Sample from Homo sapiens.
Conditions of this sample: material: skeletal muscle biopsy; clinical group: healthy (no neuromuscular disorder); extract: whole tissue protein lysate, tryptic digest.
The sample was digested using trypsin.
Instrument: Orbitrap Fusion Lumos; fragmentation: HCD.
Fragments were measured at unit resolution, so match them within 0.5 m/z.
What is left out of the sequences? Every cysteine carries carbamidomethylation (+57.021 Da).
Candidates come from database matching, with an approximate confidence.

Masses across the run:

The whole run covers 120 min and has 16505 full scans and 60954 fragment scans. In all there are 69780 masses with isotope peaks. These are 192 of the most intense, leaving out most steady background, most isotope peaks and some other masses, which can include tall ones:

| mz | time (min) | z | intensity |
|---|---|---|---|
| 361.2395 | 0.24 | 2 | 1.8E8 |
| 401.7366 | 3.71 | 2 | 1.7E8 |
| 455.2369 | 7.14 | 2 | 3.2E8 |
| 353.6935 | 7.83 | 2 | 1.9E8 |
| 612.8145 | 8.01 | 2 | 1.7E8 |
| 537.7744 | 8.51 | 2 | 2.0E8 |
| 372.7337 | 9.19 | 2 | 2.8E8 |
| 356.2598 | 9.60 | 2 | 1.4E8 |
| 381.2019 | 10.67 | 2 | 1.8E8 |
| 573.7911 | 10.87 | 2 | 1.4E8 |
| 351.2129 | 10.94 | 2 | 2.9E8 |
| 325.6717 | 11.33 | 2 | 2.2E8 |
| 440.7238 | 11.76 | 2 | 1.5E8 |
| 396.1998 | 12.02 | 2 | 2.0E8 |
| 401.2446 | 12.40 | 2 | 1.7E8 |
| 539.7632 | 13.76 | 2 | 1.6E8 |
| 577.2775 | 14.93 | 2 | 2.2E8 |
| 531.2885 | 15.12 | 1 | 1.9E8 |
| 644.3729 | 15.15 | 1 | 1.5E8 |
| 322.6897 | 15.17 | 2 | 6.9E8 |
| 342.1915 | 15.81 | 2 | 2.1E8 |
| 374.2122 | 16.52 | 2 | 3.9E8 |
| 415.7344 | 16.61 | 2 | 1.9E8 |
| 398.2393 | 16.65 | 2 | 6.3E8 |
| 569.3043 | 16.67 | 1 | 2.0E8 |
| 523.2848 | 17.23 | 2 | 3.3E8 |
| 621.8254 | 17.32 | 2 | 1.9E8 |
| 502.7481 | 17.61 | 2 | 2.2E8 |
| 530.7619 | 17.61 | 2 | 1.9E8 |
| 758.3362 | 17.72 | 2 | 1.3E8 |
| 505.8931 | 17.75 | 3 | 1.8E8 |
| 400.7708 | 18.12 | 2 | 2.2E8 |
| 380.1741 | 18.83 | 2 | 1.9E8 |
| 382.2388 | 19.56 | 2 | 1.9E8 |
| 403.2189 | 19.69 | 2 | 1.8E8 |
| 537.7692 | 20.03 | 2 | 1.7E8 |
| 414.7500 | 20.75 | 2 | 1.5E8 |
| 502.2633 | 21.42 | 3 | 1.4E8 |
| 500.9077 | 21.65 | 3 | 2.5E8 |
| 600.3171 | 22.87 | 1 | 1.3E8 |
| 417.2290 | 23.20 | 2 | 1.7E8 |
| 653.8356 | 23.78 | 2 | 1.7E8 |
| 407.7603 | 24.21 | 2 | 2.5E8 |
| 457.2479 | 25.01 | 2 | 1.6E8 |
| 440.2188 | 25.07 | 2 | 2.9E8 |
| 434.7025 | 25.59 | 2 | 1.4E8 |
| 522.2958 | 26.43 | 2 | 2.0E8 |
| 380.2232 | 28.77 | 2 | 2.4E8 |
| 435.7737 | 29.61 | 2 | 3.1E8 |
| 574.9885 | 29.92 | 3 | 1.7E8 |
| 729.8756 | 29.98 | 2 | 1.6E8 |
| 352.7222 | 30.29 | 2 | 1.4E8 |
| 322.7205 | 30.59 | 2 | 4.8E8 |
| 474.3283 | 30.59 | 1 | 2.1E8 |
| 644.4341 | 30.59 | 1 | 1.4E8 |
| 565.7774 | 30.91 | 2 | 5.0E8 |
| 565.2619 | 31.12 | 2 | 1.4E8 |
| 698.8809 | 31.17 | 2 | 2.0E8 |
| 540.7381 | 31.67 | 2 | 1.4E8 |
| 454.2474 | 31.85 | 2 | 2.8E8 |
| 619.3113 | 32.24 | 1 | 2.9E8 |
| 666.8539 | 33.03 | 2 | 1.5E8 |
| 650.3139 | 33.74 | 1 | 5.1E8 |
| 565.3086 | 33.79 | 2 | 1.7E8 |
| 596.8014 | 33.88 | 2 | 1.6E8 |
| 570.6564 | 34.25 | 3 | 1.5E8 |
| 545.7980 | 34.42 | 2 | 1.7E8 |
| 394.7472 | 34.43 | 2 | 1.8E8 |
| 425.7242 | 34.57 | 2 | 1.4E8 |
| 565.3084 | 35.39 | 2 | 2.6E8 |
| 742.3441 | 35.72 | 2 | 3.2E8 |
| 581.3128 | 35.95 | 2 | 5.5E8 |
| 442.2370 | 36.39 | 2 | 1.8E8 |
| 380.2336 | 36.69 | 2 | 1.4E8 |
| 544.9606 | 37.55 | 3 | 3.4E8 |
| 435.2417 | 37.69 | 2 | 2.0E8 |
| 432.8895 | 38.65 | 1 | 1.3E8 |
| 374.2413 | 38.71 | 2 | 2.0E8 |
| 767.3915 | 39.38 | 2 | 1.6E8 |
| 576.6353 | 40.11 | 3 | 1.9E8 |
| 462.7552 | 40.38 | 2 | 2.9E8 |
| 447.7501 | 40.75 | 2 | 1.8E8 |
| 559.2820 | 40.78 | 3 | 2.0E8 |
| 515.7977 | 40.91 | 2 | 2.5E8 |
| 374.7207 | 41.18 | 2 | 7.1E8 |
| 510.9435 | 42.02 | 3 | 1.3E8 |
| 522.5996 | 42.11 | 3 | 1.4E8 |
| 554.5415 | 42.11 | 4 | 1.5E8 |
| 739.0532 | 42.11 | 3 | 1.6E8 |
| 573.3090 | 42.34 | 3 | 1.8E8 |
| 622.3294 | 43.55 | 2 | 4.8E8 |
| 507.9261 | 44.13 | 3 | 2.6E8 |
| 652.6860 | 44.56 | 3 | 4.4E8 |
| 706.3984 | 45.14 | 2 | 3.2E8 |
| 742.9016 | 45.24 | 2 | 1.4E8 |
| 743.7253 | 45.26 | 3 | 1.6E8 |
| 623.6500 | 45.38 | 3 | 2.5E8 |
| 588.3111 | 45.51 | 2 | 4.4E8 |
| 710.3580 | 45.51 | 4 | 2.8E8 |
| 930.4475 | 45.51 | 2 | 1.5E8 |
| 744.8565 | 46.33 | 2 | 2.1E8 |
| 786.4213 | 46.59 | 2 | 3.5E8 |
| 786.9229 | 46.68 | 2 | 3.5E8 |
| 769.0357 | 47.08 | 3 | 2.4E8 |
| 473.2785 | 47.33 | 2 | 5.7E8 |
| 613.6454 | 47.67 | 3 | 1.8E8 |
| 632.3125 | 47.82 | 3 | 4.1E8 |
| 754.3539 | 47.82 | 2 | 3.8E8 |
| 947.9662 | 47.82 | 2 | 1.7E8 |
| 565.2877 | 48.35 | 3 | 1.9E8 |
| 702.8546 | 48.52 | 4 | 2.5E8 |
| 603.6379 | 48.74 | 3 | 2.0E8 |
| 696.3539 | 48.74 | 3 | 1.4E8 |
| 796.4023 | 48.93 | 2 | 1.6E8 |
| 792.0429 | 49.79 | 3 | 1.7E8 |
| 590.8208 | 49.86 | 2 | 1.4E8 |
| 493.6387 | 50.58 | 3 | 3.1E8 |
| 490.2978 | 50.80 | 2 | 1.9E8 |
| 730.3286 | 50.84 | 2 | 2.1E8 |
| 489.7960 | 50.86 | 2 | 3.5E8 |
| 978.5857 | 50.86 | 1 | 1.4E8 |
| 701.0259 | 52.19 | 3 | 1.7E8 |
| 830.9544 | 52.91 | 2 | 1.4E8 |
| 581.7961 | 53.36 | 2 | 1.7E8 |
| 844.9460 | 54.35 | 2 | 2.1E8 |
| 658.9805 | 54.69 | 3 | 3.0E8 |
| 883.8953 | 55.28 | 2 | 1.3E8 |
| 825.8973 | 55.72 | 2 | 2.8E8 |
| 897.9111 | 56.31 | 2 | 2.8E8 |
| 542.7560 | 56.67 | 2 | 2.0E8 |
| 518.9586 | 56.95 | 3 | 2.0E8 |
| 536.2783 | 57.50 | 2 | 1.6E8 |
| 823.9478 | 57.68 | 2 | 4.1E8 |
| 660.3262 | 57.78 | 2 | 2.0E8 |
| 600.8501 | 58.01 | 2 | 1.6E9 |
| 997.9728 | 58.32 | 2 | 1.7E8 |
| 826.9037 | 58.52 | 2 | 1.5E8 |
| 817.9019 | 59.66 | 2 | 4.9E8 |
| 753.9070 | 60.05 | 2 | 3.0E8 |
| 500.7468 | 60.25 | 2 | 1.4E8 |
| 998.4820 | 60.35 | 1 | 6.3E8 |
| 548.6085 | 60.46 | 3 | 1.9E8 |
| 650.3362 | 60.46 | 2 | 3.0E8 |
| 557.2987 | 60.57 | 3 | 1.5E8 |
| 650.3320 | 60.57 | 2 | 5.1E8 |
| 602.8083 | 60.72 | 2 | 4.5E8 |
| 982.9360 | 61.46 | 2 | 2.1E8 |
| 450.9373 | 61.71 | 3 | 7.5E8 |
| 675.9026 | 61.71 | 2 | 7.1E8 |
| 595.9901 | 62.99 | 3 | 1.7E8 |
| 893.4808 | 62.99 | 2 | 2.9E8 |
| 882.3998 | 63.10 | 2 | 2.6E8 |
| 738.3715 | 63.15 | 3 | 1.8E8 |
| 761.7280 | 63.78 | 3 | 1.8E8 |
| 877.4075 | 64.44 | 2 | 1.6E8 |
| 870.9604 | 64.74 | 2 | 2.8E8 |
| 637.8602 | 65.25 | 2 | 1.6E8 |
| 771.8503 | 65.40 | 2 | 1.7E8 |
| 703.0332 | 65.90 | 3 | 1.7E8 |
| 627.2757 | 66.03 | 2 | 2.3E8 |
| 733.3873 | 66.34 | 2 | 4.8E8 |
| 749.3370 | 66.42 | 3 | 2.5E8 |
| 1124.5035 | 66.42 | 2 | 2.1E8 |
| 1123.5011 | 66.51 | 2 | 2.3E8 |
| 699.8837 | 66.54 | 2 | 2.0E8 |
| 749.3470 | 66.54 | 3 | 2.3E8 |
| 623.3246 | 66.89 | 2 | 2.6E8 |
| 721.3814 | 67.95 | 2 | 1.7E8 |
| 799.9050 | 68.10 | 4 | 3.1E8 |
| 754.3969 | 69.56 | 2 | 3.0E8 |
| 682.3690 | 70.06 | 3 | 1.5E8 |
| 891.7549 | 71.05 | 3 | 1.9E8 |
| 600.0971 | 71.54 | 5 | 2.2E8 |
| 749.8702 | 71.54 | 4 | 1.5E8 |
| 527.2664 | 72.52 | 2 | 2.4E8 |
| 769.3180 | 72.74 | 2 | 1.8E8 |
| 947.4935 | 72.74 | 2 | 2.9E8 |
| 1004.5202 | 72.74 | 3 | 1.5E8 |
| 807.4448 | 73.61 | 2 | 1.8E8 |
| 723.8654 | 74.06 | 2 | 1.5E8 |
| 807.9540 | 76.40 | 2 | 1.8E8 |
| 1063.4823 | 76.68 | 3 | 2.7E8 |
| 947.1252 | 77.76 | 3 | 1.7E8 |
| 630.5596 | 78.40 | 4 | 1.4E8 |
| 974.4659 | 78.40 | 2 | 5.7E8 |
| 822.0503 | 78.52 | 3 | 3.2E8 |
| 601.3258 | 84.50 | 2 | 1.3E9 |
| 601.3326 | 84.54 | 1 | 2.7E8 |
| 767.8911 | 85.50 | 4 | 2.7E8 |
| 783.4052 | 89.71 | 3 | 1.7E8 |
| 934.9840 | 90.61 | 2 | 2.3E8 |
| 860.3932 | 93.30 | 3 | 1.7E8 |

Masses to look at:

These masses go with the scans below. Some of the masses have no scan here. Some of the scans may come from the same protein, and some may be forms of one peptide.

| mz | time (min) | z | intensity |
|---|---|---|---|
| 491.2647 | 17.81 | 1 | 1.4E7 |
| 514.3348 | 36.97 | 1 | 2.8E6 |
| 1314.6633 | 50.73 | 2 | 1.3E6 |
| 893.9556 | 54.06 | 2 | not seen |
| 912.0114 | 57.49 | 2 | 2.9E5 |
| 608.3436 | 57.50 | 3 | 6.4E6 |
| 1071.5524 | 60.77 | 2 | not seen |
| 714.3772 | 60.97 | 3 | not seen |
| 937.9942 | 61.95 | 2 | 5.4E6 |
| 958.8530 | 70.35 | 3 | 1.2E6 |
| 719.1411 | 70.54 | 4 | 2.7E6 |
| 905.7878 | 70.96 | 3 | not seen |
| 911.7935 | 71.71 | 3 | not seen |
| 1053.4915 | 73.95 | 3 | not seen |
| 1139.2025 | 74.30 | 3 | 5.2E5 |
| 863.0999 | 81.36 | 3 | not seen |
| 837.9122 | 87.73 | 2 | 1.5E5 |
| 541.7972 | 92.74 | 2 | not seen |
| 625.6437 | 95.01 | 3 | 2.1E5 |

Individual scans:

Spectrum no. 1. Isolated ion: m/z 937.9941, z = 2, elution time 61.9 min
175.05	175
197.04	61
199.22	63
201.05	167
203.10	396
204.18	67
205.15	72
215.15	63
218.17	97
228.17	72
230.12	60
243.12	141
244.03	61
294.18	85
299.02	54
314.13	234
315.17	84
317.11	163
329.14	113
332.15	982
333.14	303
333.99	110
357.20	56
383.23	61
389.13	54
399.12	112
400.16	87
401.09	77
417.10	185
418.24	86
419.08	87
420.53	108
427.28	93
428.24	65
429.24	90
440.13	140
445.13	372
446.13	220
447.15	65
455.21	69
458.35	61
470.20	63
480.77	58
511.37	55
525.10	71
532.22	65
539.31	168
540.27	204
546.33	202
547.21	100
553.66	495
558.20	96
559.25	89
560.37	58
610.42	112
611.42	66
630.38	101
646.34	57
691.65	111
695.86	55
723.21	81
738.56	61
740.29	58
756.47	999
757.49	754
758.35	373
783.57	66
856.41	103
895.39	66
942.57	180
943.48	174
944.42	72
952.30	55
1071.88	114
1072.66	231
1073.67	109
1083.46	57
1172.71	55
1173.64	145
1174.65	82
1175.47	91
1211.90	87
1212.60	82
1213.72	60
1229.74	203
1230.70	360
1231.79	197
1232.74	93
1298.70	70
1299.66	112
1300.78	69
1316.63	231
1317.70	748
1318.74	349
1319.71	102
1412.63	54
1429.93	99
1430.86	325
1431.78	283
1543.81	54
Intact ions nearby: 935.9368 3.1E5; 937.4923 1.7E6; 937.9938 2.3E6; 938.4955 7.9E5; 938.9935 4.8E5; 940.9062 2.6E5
Top candidate: MAEILSGTESVPLTQ(+0.98)VAK (almost certain, 99%)
From: Titin (TTN, Q8WZ42)
Assignments: 332.15 b_3; 757.49 y_7; 1317.70 y_13; 203.10 b_2; 758.35 y_7 M+1; 445.13 b_4; 1230.70 y_12; 1318.74 y_13 M+1; 1430.86 y_14; 1431.78 y_14 M+1; 314.13 b_3-H2O; 1072.66 y_10; 540.27 b_5-H2O; 1231.79 y_12 M+1; 175.05 a_2; 201.05 y_2-NH3; 317.11 y_3; 1173.64 y_11; 1299.66 y_13-H2O; 1073.67 y_10 M+1; 856.41 y_8; 218.17 y_2; 558.20 b_5; 427.28 b_4-H2O; 429.24 y_4-NH3; 1174.65 y_11 M+1; 1300.78 y_13-H2O M+1; 1543.81 y_15

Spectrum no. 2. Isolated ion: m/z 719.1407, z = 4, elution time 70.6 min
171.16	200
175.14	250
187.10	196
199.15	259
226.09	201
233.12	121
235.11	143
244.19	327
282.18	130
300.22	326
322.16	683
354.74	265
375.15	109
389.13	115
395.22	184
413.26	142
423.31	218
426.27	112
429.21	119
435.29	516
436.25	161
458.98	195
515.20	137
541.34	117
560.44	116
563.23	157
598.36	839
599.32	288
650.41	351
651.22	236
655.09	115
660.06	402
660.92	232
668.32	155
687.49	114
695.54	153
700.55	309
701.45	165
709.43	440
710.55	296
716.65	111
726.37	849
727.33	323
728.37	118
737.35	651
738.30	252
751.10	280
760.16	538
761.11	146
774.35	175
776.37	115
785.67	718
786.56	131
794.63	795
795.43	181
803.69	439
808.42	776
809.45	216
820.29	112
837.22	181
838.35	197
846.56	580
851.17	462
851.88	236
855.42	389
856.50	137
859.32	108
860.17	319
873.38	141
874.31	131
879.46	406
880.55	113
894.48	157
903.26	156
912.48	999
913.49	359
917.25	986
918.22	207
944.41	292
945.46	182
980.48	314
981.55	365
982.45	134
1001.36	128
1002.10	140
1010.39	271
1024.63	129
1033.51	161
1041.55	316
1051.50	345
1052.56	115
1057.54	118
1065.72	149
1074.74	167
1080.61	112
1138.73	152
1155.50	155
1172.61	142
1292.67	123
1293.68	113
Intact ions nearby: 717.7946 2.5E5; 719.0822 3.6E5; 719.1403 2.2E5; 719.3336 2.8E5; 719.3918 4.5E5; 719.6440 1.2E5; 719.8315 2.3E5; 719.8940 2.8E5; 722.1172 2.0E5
Top candidate: VVTLKPTVLEHTVTSLNEGEQYLFR (almost certain, 99%)
From: Titin (TTN, Q8WZ42)
Assignments: 912.48 y_7; 917.25 b_17++; 726.37 y_5; 598.36 y_4; 794.63 b_15-H2O++; 322.16 y_2; 760.16 b_14++; 435.29 y_3; 709.43 b_13++; 803.69 b_15++; 660.06 b_12++; 855.42 y_6; 981.55 b_18++; 913.49 y_7 M+1; 300.22 b_3; 727.33 y_5 M+1; 860.17 b_16++; 1041.55 y_8; 700.55 b_13-H2O++; 599.32 y_4 M+1; 751.10 b_14-H2O++; 199.15 b_2; 175.14 y_1; 171.16 a_2; 1074.74 b_20++; 436.25 y_3 M+1; 894.48 y_7-H2O; 1155.50 y_9; 1138.73 b_21++; 1065.72 b_20-H2O++; 413.26 b_4; 856.50 y_6 M+1; 282.18 b_3-H2O; 541.34 b_5; 1080.61 b_10

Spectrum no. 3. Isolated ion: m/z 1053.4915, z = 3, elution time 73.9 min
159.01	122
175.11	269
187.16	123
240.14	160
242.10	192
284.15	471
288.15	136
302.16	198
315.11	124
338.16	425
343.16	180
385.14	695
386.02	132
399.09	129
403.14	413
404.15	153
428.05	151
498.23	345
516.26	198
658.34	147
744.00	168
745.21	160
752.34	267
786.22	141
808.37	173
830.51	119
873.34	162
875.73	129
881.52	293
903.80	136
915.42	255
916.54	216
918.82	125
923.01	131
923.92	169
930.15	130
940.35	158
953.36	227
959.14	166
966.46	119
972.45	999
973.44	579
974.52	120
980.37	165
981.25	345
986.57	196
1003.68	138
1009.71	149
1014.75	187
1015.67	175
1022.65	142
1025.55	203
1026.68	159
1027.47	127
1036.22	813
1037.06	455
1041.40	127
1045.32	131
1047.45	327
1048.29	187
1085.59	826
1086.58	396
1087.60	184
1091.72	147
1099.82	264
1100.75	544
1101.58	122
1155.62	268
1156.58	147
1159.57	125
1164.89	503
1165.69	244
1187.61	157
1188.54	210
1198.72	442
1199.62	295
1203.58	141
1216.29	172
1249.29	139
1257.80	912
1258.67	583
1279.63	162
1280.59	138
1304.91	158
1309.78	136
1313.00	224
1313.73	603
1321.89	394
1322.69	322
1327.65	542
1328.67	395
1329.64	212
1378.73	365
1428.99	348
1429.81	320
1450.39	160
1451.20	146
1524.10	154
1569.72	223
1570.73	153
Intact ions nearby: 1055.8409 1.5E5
Top candidate: DSVTLQWEKPECDGGKEILGYWVEYR via the M+1 peak (about even, 50%); else DSVTLQ(+0.98)WEKPECDGGKEILGYWVEYR (less likely, 15%); else other (less likely, 35%)
From: Titin (TTN, Q8WZ42), if the peptide is right
Assignments for the leading candidate: 972.45 y_7; 1257.80 y_20++; 1085.59 y_8; 1036.22 y_17++; 385.14 b_4-H2O; 1313.73 b_11; 973.44 y_7 M+1; 1327.65 y_10; 1164.89 y_19++; 284.15 b_3-H2O or y_4++; 1198.72 y_9; 338.16 y_2; 403.14 b_4; 1086.58 y_8 M+1; 1328.67 y_10 M+1; 1321.89 y_21++; 1428.99 y_23++; 498.23 b_5-H2O; 1047.45 precursor-H2O+++; 1199.62 y_9 M+1; 175.11 y_1; 752.34 y_5; 915.42 y_6; 1569.72 y_13; 302.16 b_3; 516.26 b_5; 1570.73 y_13 M+1; 404.15 b_4 M+1; 1203.58 b_21++; 386.02 b_4-H2O M+1; 923.01 y_15++; 159.01 immonium W; 830.51 b_7

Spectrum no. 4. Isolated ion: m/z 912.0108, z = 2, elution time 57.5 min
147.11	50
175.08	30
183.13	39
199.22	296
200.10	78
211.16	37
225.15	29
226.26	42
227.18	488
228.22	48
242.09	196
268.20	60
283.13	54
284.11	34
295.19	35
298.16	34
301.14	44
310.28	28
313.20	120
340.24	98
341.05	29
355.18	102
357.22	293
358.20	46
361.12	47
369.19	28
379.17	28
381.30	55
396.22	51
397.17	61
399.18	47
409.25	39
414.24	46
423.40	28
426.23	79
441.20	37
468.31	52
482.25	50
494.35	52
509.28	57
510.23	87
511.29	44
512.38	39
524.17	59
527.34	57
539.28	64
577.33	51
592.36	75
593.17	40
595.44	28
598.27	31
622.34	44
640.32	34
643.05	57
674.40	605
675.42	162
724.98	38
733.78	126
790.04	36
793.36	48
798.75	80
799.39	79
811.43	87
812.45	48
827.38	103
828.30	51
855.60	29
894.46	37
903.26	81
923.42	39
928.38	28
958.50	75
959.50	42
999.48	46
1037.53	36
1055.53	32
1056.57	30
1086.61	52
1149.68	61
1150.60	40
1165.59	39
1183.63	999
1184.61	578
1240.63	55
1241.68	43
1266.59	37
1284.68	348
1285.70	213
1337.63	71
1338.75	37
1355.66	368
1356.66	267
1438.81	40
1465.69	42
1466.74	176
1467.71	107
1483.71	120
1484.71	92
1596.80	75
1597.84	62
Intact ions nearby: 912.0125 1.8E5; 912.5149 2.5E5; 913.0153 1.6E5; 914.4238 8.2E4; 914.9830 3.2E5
Top candidate: LLLQATPQFHPGYPLK (highly likely, 95%)
From: Titin (TTN, Q8WZ42)
Assignments: 1183.63 y_10; 674.40 y_6; 1184.61 y_10 M+1; 227.18 b_2; 1355.66 y_12; 1284.68 y_11; 199.22 a_2; 357.22 y_3; 1356.66 y_12 M+1; 242.09 y_2-H2O; 1466.74 b_13; 675.42 y_6 M+1; 1483.71 y_13; 1467.71 b_13 M+1; 340.24 b_3; 1484.71 y_13 M+1; 811.43 y_7; 903.26 precursor-H2O++; 798.75 y_14++; 592.36 y_10++; 1596.80 y_14; 958.50 y_8; 1337.63 y_12-H2O; 539.28 b_5; 1597.84 y_14 M+1; 1149.68 b_10; 468.31 b_4; 1086.61 y_9; 577.33 y_5; 147.11 y_1; 793.36 y_7-H2O; 812.45 y_7 M+1; 358.20 y_3 M+1; 622.34 b_6-H2O; 1465.69 y_13-H2O; 959.50 y_8 M+1; 1438.81 a_13; 1150.60 b_10 M+1; 1165.59 y_10-H2O; 1266.59 y_11-H2O; 640.32 b_6; 855.60 y_15++

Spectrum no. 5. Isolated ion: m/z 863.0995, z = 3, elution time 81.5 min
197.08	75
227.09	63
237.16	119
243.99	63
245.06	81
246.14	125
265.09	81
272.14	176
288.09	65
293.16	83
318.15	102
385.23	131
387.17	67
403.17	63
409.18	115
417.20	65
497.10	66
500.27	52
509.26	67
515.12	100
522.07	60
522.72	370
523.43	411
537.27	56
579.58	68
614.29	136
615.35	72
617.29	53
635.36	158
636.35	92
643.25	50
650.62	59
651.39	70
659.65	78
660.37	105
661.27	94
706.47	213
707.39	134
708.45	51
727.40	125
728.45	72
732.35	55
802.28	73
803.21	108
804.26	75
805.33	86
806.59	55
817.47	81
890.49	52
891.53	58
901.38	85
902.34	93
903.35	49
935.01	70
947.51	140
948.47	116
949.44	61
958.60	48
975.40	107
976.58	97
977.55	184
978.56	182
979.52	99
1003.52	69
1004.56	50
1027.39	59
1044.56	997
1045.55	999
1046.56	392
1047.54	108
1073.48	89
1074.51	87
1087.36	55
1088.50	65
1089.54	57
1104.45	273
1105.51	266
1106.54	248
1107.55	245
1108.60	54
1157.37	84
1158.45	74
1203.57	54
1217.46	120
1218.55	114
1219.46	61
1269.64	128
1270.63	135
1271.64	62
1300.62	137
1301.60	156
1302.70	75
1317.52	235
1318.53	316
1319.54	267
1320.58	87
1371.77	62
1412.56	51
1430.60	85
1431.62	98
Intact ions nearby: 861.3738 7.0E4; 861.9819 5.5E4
Top candidate: (-17.03)-QLENSEKYEITYEDGVAILYVK (almost certain, 99%)
From: Titin (TTN, Q8WZ42)
Assignments: 1318.53 b_11; 1104.45 b_9; 1319.54 b_11 M+1; 1106.54 y_10; 706.47 y_6; 977.55 y_9; 635.36 y_5; 1301.60 b_11-NH3; 1300.62 b_11-H2O; 1269.64 y_11; 246.14 y_2; 1217.46 b_10; 409.18 y_3; 1218.55 b_10 M+1; 975.40 b_8; 318.15 y_5++; 1302.70 b_11-NH3 M+1; 197.08 a_2; 1088.50 y_10-H2O; 537.27 b_5-H2O; 732.35 b_12-H2O++; 1087.36 b_9-NH3

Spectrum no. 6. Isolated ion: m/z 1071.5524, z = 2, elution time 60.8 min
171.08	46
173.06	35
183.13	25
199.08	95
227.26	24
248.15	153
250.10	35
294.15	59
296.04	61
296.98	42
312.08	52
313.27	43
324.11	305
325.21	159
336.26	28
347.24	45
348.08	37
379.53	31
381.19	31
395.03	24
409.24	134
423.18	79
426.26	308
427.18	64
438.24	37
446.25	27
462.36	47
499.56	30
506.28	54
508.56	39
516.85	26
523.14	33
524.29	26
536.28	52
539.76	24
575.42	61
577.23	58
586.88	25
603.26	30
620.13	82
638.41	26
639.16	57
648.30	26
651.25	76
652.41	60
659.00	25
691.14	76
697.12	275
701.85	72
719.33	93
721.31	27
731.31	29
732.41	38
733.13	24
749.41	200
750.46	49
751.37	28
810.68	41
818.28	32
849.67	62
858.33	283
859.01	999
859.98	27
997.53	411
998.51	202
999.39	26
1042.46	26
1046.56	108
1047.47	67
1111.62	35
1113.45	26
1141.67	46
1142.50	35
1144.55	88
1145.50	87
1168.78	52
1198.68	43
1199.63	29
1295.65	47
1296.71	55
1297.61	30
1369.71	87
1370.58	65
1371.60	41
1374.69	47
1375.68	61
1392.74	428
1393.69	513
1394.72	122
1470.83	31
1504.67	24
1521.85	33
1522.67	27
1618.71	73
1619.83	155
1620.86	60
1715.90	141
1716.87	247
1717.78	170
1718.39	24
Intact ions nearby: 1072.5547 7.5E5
Top candidate: TPLNPPEPPSN(+0.98)PPEVLDVTK (about even, 40%); else TPLN(+0.98)PPEPPSNPPEVLDVTK (less likely, 15%); else other (about even, 45%)
Localization is not certain.
From: Titin (TTN, Q8WZ42), if the peptide is right
Assignments for the leading candidate: 859.01 y_16++; 1393.69 y_13; 997.53 y_9; 426.26 b_4; 1716.87 y_16; 998.51 y_9 M+1; 749.41 b_7; 1717.78 y_16 M+1; 1619.83 y_15; 248.15 y_2; 409.24 b_4-NH3; 1394.72 y_13 M+1; 199.08 b_2; 620.13 b_6; 427.18 b_4 M+1; 575.42 y_5; 1375.68 y_13-H2O; 1620.86 y_15 M+1; 294.15 b_3-H2O; 1296.71 y_12; 506.28 b_5-NH3; 312.08 b_3; 750.46 b_7 M+1; 462.36 y_4; 171.08 a_2; 347.24 y_3; 732.41 b_7-NH3; 523.14 b_5; 603.26 b_6-NH3; 1297.61 y_12 M+1; 731.31 b_7-H2O; 721.31 a_7; 1504.67 y_14-H2O

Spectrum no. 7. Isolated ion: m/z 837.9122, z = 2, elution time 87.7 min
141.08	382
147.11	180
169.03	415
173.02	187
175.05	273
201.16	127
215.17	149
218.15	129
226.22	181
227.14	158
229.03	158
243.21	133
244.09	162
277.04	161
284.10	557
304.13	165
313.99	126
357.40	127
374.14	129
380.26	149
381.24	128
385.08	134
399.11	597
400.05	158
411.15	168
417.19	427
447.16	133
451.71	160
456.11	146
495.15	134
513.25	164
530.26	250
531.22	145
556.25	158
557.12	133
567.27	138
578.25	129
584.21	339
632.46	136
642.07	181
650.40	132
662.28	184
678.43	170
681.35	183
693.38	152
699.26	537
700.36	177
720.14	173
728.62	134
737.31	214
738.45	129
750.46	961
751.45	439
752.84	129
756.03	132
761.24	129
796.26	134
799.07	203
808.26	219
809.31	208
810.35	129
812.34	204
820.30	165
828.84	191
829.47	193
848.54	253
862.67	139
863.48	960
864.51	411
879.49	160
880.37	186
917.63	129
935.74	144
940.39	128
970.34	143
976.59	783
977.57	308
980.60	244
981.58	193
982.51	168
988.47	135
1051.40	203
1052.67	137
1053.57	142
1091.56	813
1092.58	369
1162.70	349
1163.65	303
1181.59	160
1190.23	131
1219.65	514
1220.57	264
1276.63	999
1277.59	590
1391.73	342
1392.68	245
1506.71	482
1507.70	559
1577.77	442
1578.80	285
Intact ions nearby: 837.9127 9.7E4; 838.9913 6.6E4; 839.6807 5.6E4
Top candidate: PADDGGADILGYILER (highly likely, 90%)
From: Titin (TTN, Q8WZ42)
Assignments: 1276.63 y_12; 750.46 y_6; 863.48 y_7; 1091.56 y_9; 976.59 y_8; 399.11 b_4; 1277.59 y_12 M+1; 1507.70 y_14 M+1; 284.10 b_3; 699.26 b_8; 1219.65 y_11; 1506.71 y_14; 1577.77 y_15; 751.45 y_6 M+1; 417.19 y_3; 169.03 b_2; 864.51 y_7 M+1; 141.08 a_2; 1092.58 y_9 M+1; 1162.70 y_10; 1391.73 y_13; 584.21 b_7; 977.57 y_8 M+1; 1163.65 y_10 M+1; 1578.80 y_15 M+1; 175.05 y_1; 1220.57 y_11 M+1; 530.26 y_4; 1392.68 y_13 M+1; 812.34 b_9; 828.84 precursor-H2O++; 700.36 b_8 M+1; 304.13 y_2; 513.25 b_6 or y_4-NH3; 556.25 a_7; 400.05 b_4 M+1; 693.38 y_5; 456.11 b_5; 495.15 b_6-H2O

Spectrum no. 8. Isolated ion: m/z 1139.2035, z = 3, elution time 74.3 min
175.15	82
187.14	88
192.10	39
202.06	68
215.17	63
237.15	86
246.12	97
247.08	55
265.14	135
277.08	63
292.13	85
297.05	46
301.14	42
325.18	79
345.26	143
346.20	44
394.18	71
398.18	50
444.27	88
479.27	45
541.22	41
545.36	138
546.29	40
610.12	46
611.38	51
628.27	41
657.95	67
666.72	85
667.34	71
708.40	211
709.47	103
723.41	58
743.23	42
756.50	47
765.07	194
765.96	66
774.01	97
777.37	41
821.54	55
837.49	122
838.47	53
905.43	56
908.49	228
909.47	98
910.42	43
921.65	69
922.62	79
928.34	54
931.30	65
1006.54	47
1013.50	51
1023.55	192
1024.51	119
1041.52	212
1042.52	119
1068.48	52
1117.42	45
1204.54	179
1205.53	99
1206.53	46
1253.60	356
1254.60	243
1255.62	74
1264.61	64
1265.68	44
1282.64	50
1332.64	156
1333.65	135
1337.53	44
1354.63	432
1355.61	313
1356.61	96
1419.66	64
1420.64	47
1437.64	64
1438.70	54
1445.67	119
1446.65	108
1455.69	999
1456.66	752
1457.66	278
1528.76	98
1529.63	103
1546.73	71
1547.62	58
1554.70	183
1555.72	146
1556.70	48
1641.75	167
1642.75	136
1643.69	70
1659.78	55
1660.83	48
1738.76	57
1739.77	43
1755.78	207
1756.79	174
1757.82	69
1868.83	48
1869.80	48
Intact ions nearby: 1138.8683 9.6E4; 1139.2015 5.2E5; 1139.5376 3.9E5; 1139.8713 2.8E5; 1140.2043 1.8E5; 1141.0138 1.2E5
Top candidate: YTFESDKGLYQLTIN(+0.98)SVTTDDDAEYTVVAR (more likely than not, 65%); else YTFESDKGLYQLTINSVTTDDDAEYTVVAR via the M+1 peak (less likely, 15%); else YTFESDKGLYQ(+0.98)LTINSVTTDDDAEYTVVAR (less likely, 10%); else other (less likely, 10%)
From: Titin (TTN, Q8WZ42)
Assignments for the leading candidate: 1455.69 y_13; 1456.66 y_13 M+1; 1354.63 y_12; 1253.60 y_11; 1355.61 y_12 M+1; 908.49 y_8; 1041.52 b_9; 708.40 y_6; 765.07 b_13-H2O++; 1023.55 y_9; 1554.70 y_14; 1204.54 b_10; 1641.75 y_15; 1332.64 b_11; 1555.72 y_14 M+1; 345.26 y_3; 545.36 y_5; 1642.75 y_15 M+1; 265.14 b_2; 1333.65 b_11 M+1; 837.49 y_7; 1445.67 b_12; 1446.65 b_12 M+1; 709.47 y_6 M+1; 1205.53 b_10 M+1; 909.47 y_8 M+1; 1528.76 b_13-H2O; 774.01 b_13++; 246.12 y_2; 444.27 y_4; 237.15 a_2; 666.72 b_11++; 175.15 y_1; 1546.73 b_13; 394.18 b_3-H2O; 1437.64 y_13-H2O; 723.41 b_12++; 1547.62 b_13 M+1; 1738.76 y_16-H2O; 1659.78 b_14; 821.54 y_15++; 928.34 b_8; 838.47 y_7 M+1; 1013.50 a_9; 1660.83 b_14 M+1; 1006.54 y_9-NH3; 743.23 b_6; 628.27 b_5; 541.22 b_4; 546.29 y_5 M+1

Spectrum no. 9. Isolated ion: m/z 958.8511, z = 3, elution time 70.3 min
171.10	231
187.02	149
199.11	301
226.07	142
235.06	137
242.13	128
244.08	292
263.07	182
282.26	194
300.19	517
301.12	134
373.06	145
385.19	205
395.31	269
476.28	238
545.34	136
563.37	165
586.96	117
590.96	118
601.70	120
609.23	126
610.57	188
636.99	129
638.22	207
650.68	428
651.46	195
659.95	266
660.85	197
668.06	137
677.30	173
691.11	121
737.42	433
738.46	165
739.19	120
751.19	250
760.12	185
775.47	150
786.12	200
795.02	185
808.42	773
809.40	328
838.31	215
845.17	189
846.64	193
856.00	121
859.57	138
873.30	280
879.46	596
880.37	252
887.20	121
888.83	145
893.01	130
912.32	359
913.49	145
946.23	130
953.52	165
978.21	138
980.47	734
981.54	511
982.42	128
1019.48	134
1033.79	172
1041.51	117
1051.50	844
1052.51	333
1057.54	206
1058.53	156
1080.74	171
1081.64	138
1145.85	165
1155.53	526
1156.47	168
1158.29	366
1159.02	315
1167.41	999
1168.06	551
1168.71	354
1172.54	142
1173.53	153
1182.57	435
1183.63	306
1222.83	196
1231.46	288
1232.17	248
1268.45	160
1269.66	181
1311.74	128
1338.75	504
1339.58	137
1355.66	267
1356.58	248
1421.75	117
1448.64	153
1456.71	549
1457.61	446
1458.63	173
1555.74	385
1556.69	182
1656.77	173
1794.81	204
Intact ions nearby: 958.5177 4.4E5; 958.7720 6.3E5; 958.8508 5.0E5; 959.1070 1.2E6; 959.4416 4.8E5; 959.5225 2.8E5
Top candidate: VVTLKPTVLEHTVTSLNEGEQYLFR via the M+1 peak (highly likely, 85%); else other (less likely, 15%)
From: Titin (TTN, Q8WZ42)
Assignments: 1167.41 y_20++; 1456.71 y_12; 1155.53 y_9; 300.19 b_3; 1457.61 y_12 M+1; 1555.74 y_13; 912.32 y_7; 199.11 b_2; 1231.46 y_21++; 395.31 b_4-H2O; 1355.66 y_11; 659.95 b_12++; 1356.58 y_11 M+1; 476.28 b_9++; 171.10 a_2; 282.26 b_3-H2O; 760.12 b_14++; 1556.69 y_13 M+1; 1656.77 y_14; 1080.74 b_10; 1156.47 y_9 M+1; 913.49 y_7 M+1; 1081.64 b_10 M+1; 1041.51 y_8

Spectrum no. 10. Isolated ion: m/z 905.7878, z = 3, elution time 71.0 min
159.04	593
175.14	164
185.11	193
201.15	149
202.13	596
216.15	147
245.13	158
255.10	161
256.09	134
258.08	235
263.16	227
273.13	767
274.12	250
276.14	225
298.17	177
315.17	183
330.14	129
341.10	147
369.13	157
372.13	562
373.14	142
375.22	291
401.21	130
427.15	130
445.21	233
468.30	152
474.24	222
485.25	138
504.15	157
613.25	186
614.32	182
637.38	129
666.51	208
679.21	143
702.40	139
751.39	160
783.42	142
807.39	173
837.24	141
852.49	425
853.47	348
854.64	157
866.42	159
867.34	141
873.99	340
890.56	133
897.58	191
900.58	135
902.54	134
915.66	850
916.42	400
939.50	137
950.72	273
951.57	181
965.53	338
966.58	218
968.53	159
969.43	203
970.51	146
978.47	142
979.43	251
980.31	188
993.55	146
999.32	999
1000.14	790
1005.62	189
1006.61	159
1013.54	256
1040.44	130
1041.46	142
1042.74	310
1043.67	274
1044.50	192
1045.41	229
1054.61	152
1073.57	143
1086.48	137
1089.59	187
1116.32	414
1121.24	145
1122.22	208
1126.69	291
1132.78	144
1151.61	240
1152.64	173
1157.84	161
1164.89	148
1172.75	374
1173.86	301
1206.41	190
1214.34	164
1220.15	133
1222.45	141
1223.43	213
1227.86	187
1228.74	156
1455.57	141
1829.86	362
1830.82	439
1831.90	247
Top candidate: NSAVISWKPPAD(-18.01)DGGSWITNYVVEK (less likely, 35%); else NSAVISWKPPADD(-18.01)GGSWITNYVVEK (less likely, 35%); else NSAVISWKPPADDGGS(-18.01)WITNYVVEK (less likely, 15%)
Localization is not certain.
From: Titin (TTN, Q8WZ42)
Assignments for the leading candidate: 915.66 y_17++; 273.13 b_3; 202.13 b_2; 159.04 immonium W; 372.13 b_4; 1830.82 y_17 M+1; 852.49 y_7; 1116.32 y_20++; 1172.75 y_21++; 1829.86 y_17; 965.53 y_8; 375.22 y_3; 979.43 y_18++; 1151.61 y_9 or b_11; 276.14 y_2; 474.24 y_4; 966.58 y_8 M+1; 255.10 b_3-H2O; 751.39 y_6; 245.13 a_3; 373.14 b_4 M+1; 1222.45 y_22++; 485.25 b_5; 637.38 y_5

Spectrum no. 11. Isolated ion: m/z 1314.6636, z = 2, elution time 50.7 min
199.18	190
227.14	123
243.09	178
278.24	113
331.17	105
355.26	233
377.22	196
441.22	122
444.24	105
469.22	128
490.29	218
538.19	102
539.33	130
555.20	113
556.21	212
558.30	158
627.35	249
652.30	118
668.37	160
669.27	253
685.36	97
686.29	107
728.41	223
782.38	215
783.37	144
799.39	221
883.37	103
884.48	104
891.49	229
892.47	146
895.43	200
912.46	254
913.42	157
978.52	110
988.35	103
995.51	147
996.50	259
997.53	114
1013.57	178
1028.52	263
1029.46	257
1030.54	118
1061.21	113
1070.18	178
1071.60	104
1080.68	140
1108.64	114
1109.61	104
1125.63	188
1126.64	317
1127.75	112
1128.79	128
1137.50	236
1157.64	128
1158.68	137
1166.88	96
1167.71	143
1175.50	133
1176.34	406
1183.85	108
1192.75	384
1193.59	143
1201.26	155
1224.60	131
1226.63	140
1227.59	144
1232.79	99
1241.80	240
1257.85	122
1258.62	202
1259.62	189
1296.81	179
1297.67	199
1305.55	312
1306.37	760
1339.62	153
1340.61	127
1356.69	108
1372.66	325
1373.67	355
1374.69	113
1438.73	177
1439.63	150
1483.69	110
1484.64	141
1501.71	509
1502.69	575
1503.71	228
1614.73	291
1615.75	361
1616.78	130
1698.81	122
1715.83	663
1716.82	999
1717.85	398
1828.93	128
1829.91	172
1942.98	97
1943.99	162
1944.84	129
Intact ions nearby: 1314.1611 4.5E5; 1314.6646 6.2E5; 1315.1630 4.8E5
Top candidate: LLQNSENITIENTEHYTHLVMK via the M+1 peak (highly likely, 90%); else LLQNSENITIEN(+0.98)TEHYTHLVMK (less likely, 5%)
A deamidated peptide is hard to tell from a heavier isotope of the unmodified one.
From: Titin (TTN, Q8WZ42)
Assignments for the leading candidate: 1715.83 y_14; 1502.69 y_12 M+1; 1501.71 y_12; 1615.75 y_13 M+1; 1372.66 y_11; 1126.64 b_10; 1305.55 precursor-H2O++; 1614.73 y_13; 1028.52 y_8; 996.50 b_9-NH3; 912.46 b_8; 627.35 y_5; 355.26 b_3; 891.49 y_7; 728.41 y_6; 799.39 b_7; 490.29 y_4; 782.38 b_7-NH3; 556.21 b_5; 1258.62 y_10; 895.43 b_8-NH3; 377.22 y_3; 199.18 a_2; 1259.62 y_10 M+1; 1013.57 b_9; 1829.91 y_15 M+1; 668.37 b_6-NH3; 913.42 b_8 M+1; 1201.26 y_20++; 995.51 b_9-H2O; 892.47 y_7 M+1; 1484.64 y_12-NH3; 539.33 b_5-NH3; 469.22 b_4; 1828.93 y_15; 1157.64 y_9; 227.14 b_2; 1257.85 y_21++; 1698.81 y_14-NH3; 441.22 a_4; 1108.64 b_10-H2O; 997.53 b_9-NH3 M+1; 278.24 y_2; 1127.75 b_10 M+1; 1483.69 y_12-H2O; 884.48 a_8; 538.19 b_5-H2O; 1942.98 y_16; 685.36 b_6

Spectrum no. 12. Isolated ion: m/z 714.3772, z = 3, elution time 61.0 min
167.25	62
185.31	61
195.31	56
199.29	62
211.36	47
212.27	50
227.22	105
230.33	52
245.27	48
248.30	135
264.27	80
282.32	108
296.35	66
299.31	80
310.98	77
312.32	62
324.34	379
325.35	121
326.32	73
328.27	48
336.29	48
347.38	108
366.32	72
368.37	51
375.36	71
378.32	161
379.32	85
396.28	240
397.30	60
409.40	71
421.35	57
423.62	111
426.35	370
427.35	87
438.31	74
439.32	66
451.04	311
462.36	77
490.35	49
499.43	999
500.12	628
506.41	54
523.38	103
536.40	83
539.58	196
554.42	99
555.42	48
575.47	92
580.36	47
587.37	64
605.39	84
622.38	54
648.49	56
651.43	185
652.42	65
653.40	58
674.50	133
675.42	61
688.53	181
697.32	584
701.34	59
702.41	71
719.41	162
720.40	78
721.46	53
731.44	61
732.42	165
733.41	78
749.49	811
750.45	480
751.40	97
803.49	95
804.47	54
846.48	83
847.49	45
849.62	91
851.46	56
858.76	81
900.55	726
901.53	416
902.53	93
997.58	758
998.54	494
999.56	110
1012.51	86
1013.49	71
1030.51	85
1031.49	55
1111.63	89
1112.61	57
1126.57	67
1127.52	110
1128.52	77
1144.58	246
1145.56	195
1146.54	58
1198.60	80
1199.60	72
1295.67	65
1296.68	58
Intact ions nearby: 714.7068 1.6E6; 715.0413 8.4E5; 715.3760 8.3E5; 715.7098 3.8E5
Top candidate: TPLNPPEPPSNPPEVLDVTK (almost certain, 99%)
From: Titin (TTN, Q8WZ42)
Assignments: 499.43 y_9++; 749.49 b_7; 997.58 y_9; 900.55 y_8; 697.32 y_13++; 998.54 y_9 M+1; 750.45 b_7 M+1; 901.53 y_8 M+1; 426.35 b_4; 451.04 y_8++; 1144.58 b_11; 1145.56 b_11 M+1; 732.42 b_7-NH3; 248.30 y_2; 674.50 y_6; 347.38 y_3; 523.38 b_5; 803.49 y_7; 575.47 y_5; 849.62 y_16-H2O++; 1111.63 y_10; 427.35 b_4 M+1; 1030.51 b_10; 846.48 b_8; 858.76 y_16++; 1198.60 y_11; 733.41 b_7-NH3 M+1; 462.36 y_4; 1199.60 y_11 M+1; 312.32 b_3; 199.29 b_2; 675.42 y_6 M+1; 731.44 b_7-H2O; 1112.61 y_10 M+1; 648.49 y_12++; 1031.49 b_10 M+1; 804.47 y_7 M+1; 847.49 b_8 M+1

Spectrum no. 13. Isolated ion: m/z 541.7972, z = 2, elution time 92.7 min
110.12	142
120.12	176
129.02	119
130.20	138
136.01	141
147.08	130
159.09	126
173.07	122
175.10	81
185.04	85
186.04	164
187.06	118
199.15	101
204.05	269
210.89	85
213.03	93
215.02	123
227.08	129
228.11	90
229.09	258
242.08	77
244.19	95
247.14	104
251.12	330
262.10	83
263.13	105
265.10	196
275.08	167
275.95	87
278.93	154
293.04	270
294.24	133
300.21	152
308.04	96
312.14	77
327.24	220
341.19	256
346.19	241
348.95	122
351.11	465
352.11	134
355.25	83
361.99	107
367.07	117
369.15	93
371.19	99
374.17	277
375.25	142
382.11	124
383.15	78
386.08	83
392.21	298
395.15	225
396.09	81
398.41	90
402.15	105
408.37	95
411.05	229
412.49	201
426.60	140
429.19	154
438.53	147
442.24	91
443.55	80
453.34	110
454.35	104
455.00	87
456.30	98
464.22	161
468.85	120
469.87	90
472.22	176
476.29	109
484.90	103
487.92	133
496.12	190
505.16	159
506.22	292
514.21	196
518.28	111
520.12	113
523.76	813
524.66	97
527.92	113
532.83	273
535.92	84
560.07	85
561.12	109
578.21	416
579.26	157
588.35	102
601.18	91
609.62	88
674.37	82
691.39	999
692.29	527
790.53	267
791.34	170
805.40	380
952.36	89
Top candidate: (+27.99)-YTVINLFGK (highly likely, 90%)
From: Titin (TTN, Q8WZ42)
Assignments: 691.39 y_6; 692.29 y_6 M+1; 351.11 y_3; 578.21 y_5; 392.21 b_3; 374.17 b_3-H2O; 532.83 precursor-H2O++; 293.04 b_2; 204.05 y_2; 265.10 a_2; 275.08 b_2-H2O; 186.04 y_2-H2O; 464.22 y_4; 505.16 b_4; 579.26 y_5 M+1; 136.01 immonium Y; 352.11 y_3 M+1; 147.08 y_1; 129.02 y_1-H2O; 674.37 y_6-NH3

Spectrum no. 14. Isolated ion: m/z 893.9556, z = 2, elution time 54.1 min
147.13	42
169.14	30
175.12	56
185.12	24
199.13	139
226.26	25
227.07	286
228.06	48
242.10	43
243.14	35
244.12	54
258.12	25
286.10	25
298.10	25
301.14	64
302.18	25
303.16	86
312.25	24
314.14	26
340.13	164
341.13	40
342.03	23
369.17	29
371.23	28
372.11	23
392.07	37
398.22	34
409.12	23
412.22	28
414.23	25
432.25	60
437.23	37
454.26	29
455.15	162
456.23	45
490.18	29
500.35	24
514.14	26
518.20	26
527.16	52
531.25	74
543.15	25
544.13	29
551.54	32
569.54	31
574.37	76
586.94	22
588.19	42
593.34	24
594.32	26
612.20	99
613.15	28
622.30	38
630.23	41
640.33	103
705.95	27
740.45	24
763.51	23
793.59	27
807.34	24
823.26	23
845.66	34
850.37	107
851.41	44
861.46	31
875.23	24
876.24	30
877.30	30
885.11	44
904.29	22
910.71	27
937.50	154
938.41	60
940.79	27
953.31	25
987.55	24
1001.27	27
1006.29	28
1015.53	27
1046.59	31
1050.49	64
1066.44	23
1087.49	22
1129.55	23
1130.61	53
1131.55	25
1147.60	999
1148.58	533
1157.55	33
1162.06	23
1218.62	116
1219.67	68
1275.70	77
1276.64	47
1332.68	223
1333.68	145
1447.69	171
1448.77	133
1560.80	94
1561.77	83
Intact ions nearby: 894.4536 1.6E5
Top candidate: PELDGGAPLSGYVVEQR (almost certain, 99%)
From: Titin (TTN, Q8WZ42)
Assignments: 1147.60 y_10; 1148.58 y_10 M+1; 227.07 b_2; 1332.68 y_13; 1447.69 y_14; 340.13 b_3; 455.15 b_4; 937.50 y_8; 1333.68 y_13 M+1; 199.13 a_2; 1448.77 y_14 M+1; 1218.62 y_11; 850.37 b_9 or y_7; 640.33 b_7; 612.20 a_7; 1560.80 y_15; 303.16 y_2; 1561.77 y_15 M+1; 1275.70 y_12; 531.25 y_4; 1219.67 y_11 M+1; 1050.49 y_9; 432.25 y_3; 938.41 y_8 M+1; 175.12 y_1; 1130.61 y_10-NH3; 1276.64 y_12 M+1; 456.23 b_4 M+1; 622.30 b_7-H2O; 437.23 b_4-H2O; 1157.55 b_12; 286.10 y_2-NH3; 414.23 y_3-H2O; 1131.55 y_10-NH3 M+1; 312.25 a_3

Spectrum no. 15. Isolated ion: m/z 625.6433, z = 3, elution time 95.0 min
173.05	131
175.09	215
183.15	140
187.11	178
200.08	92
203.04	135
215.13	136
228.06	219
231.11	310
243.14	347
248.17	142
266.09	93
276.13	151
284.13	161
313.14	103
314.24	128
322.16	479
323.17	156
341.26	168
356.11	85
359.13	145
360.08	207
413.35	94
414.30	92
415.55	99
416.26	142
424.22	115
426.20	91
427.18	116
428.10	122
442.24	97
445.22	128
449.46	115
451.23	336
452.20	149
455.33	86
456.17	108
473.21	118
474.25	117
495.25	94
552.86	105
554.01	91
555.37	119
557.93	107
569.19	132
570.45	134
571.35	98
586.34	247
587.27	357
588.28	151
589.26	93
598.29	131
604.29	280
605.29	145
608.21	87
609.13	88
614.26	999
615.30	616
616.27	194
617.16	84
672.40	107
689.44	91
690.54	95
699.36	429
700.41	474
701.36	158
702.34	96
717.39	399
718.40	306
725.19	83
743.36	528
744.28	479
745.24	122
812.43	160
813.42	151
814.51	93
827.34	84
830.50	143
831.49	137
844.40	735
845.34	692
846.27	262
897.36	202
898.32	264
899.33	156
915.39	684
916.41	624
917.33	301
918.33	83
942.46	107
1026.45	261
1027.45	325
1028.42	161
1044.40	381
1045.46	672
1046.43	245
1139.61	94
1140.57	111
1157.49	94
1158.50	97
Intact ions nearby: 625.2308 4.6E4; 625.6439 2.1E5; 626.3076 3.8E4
Top candidate: QFTIGGLLEATEYEFR via the M+1 peak (less likely, 30%); else Q(+0.98)FTIGGLLEATEYEFR (less likely, 10%); else other (about even, 60%)
A deamidated peptide is hard to tell from a heavier isotope of the unmodified one.
From: Titin (TTN, Q8WZ42), if the peptide is right
Assignments for the leading candidate: 614.26 y_4; 844.40 y_6; 915.39 y_7; 743.36 y_5; 322.16 y_2; 699.36 b_7-H2O; 717.39 b_7; 1044.40 y_8; 587.27 b_6-NH3; 451.23 y_3; 604.29 b_6; 175.09 y_1; 897.36 y_7-H2O; 812.43 b_8-H2O; 588.28 b_6-NH3 M+1; 276.13 b_2; 359.13 b_3-H2O or b_7++; 605.29 b_6 M+1; 830.50 b_8; 473.21 b_4-NH3; 1157.49 y_9; 827.34 y_6-NH3

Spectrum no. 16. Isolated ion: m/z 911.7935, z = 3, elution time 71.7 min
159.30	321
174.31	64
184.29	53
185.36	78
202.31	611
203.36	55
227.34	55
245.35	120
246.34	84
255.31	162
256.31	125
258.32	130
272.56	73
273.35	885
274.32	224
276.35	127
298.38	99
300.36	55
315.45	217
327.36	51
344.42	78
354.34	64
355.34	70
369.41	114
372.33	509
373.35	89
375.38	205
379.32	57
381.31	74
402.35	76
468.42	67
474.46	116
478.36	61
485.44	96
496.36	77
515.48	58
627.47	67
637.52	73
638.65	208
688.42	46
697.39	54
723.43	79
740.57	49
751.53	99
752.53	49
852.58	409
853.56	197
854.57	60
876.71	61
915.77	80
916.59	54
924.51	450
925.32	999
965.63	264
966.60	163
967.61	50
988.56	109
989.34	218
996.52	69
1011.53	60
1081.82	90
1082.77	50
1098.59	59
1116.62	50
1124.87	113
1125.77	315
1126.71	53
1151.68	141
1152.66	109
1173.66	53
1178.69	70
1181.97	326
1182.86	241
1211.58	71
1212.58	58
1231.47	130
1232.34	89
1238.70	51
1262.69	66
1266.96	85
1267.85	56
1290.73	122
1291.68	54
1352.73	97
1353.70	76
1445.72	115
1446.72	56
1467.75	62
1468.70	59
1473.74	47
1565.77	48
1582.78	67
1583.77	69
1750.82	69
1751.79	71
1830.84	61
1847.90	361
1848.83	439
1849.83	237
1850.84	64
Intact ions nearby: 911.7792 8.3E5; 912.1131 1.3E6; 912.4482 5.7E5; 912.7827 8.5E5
Top candidate: NSAVISWKPPADDGGSWITNYVVEK (almost certain, 99%)
From: Titin (TTN, Q8WZ42)
Assignments: 273.35 b_3; 202.31 b_2; 372.33 b_4; 924.51 y_17++; 1848.83 y_17 M+1; 852.58 y_7; 1847.90 y_17; 1181.97 y_21++; 159.30 immonium W; 965.63 y_8; 375.38 y_3; 853.56 y_7 M+1; 966.60 y_8 M+1; 255.31 b_3-H2O; 1151.68 y_9 or b_11; 258.32 y_2-H2O; 1231.47 y_22++; 276.35 y_2; 245.35 a_3; 474.46 y_4; 988.56 y_18++; 751.53 y_6; 1352.73 y_12; 485.44 b_5; 1081.82 y_19++; 373.35 b_4 M+1; 1266.96 y_23++ or b_12; 1353.70 y_12 M+1; 637.52 y_5; 355.34 b_4-NH3; 468.42 b_5-NH3; 174.31 a_2; 354.34 b_4-H2O; 1467.75 y_13; 1468.70 y_13 M+1; 184.29 b_2-H2O; 1238.70 y_10; 752.53 y_6 M+1; 740.57 b_7-H2O

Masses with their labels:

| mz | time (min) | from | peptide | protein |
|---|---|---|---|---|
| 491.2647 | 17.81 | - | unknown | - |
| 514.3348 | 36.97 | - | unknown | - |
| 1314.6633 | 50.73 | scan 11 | LLQNSENITIENTEHYTHLVMK via the M+1 peak | TTN |
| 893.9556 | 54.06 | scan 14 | PELDGGAPLSGYVVEQR | TTN |
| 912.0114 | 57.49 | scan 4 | LLLQATPQFHPGYPLK | TTN |
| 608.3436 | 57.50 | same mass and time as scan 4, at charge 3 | LLLQATPQFHPGYPLK | TTN |
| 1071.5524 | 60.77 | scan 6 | TPLNPPEPPSN(+0.98)PPEVLDVTK (only a guess) | TTN, if the peptide is right |
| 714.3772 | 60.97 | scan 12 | TPLNPPEPPSNPPEVLDVTK | TTN |
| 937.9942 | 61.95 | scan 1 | MAEILSGTESVPLTQ(+0.98)VAK | TTN |
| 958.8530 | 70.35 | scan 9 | VVTLKPTVLEHTVTSLNEGEQYLFR via the M+1 peak | TTN |
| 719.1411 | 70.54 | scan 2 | VVTLKPTVLEHTVTSLNEGEQYLFR | TTN |
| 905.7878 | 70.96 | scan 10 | NSAVISWKPPAD(-18.01)DGGSWITNYVVEK (site uncertain) | TTN |
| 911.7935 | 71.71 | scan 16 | NSAVISWKPPADDGGSWITNYVVEK | TTN |
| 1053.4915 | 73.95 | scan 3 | DSVTLQWEKPECDGGKEILGYWVEYR via the M+1 peak (only a guess) | TTN, if the peptide is right |
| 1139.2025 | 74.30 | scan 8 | YTFESDKGLYQLTIN(+0.98)SVTTDDDAEYTVVAR (modification uncertain) | TTN |
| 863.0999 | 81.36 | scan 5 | (-17.03)-QLENSEKYEITYEDGVAILYVK | TTN |
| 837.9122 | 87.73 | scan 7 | PADDGGADILGYILER | TTN |
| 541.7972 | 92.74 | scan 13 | (+27.99)-YTVINLFGK | TTN |
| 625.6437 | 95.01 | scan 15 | QFTIGGLLEATEYEFR via the M+1 peak (only a guess) | TTN, if the peptide is right |

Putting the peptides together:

- Scans 1, 2, 4, 5, 7, 8, 9, 10, 11, 12, 13, 14 and 16: 11 peptides of Titin (TTN, Q8WZ42). These scans cover residues 30611-30635, 30783-30799, 31179-31194, 31251-31270, 31547-31562, 31595-31616, 31665-31689, 32106-32114, 32535-32556, 32666-32695 and 32842-32859 of its 34350 residues. Scans 3, 6 and 15 may belong here too.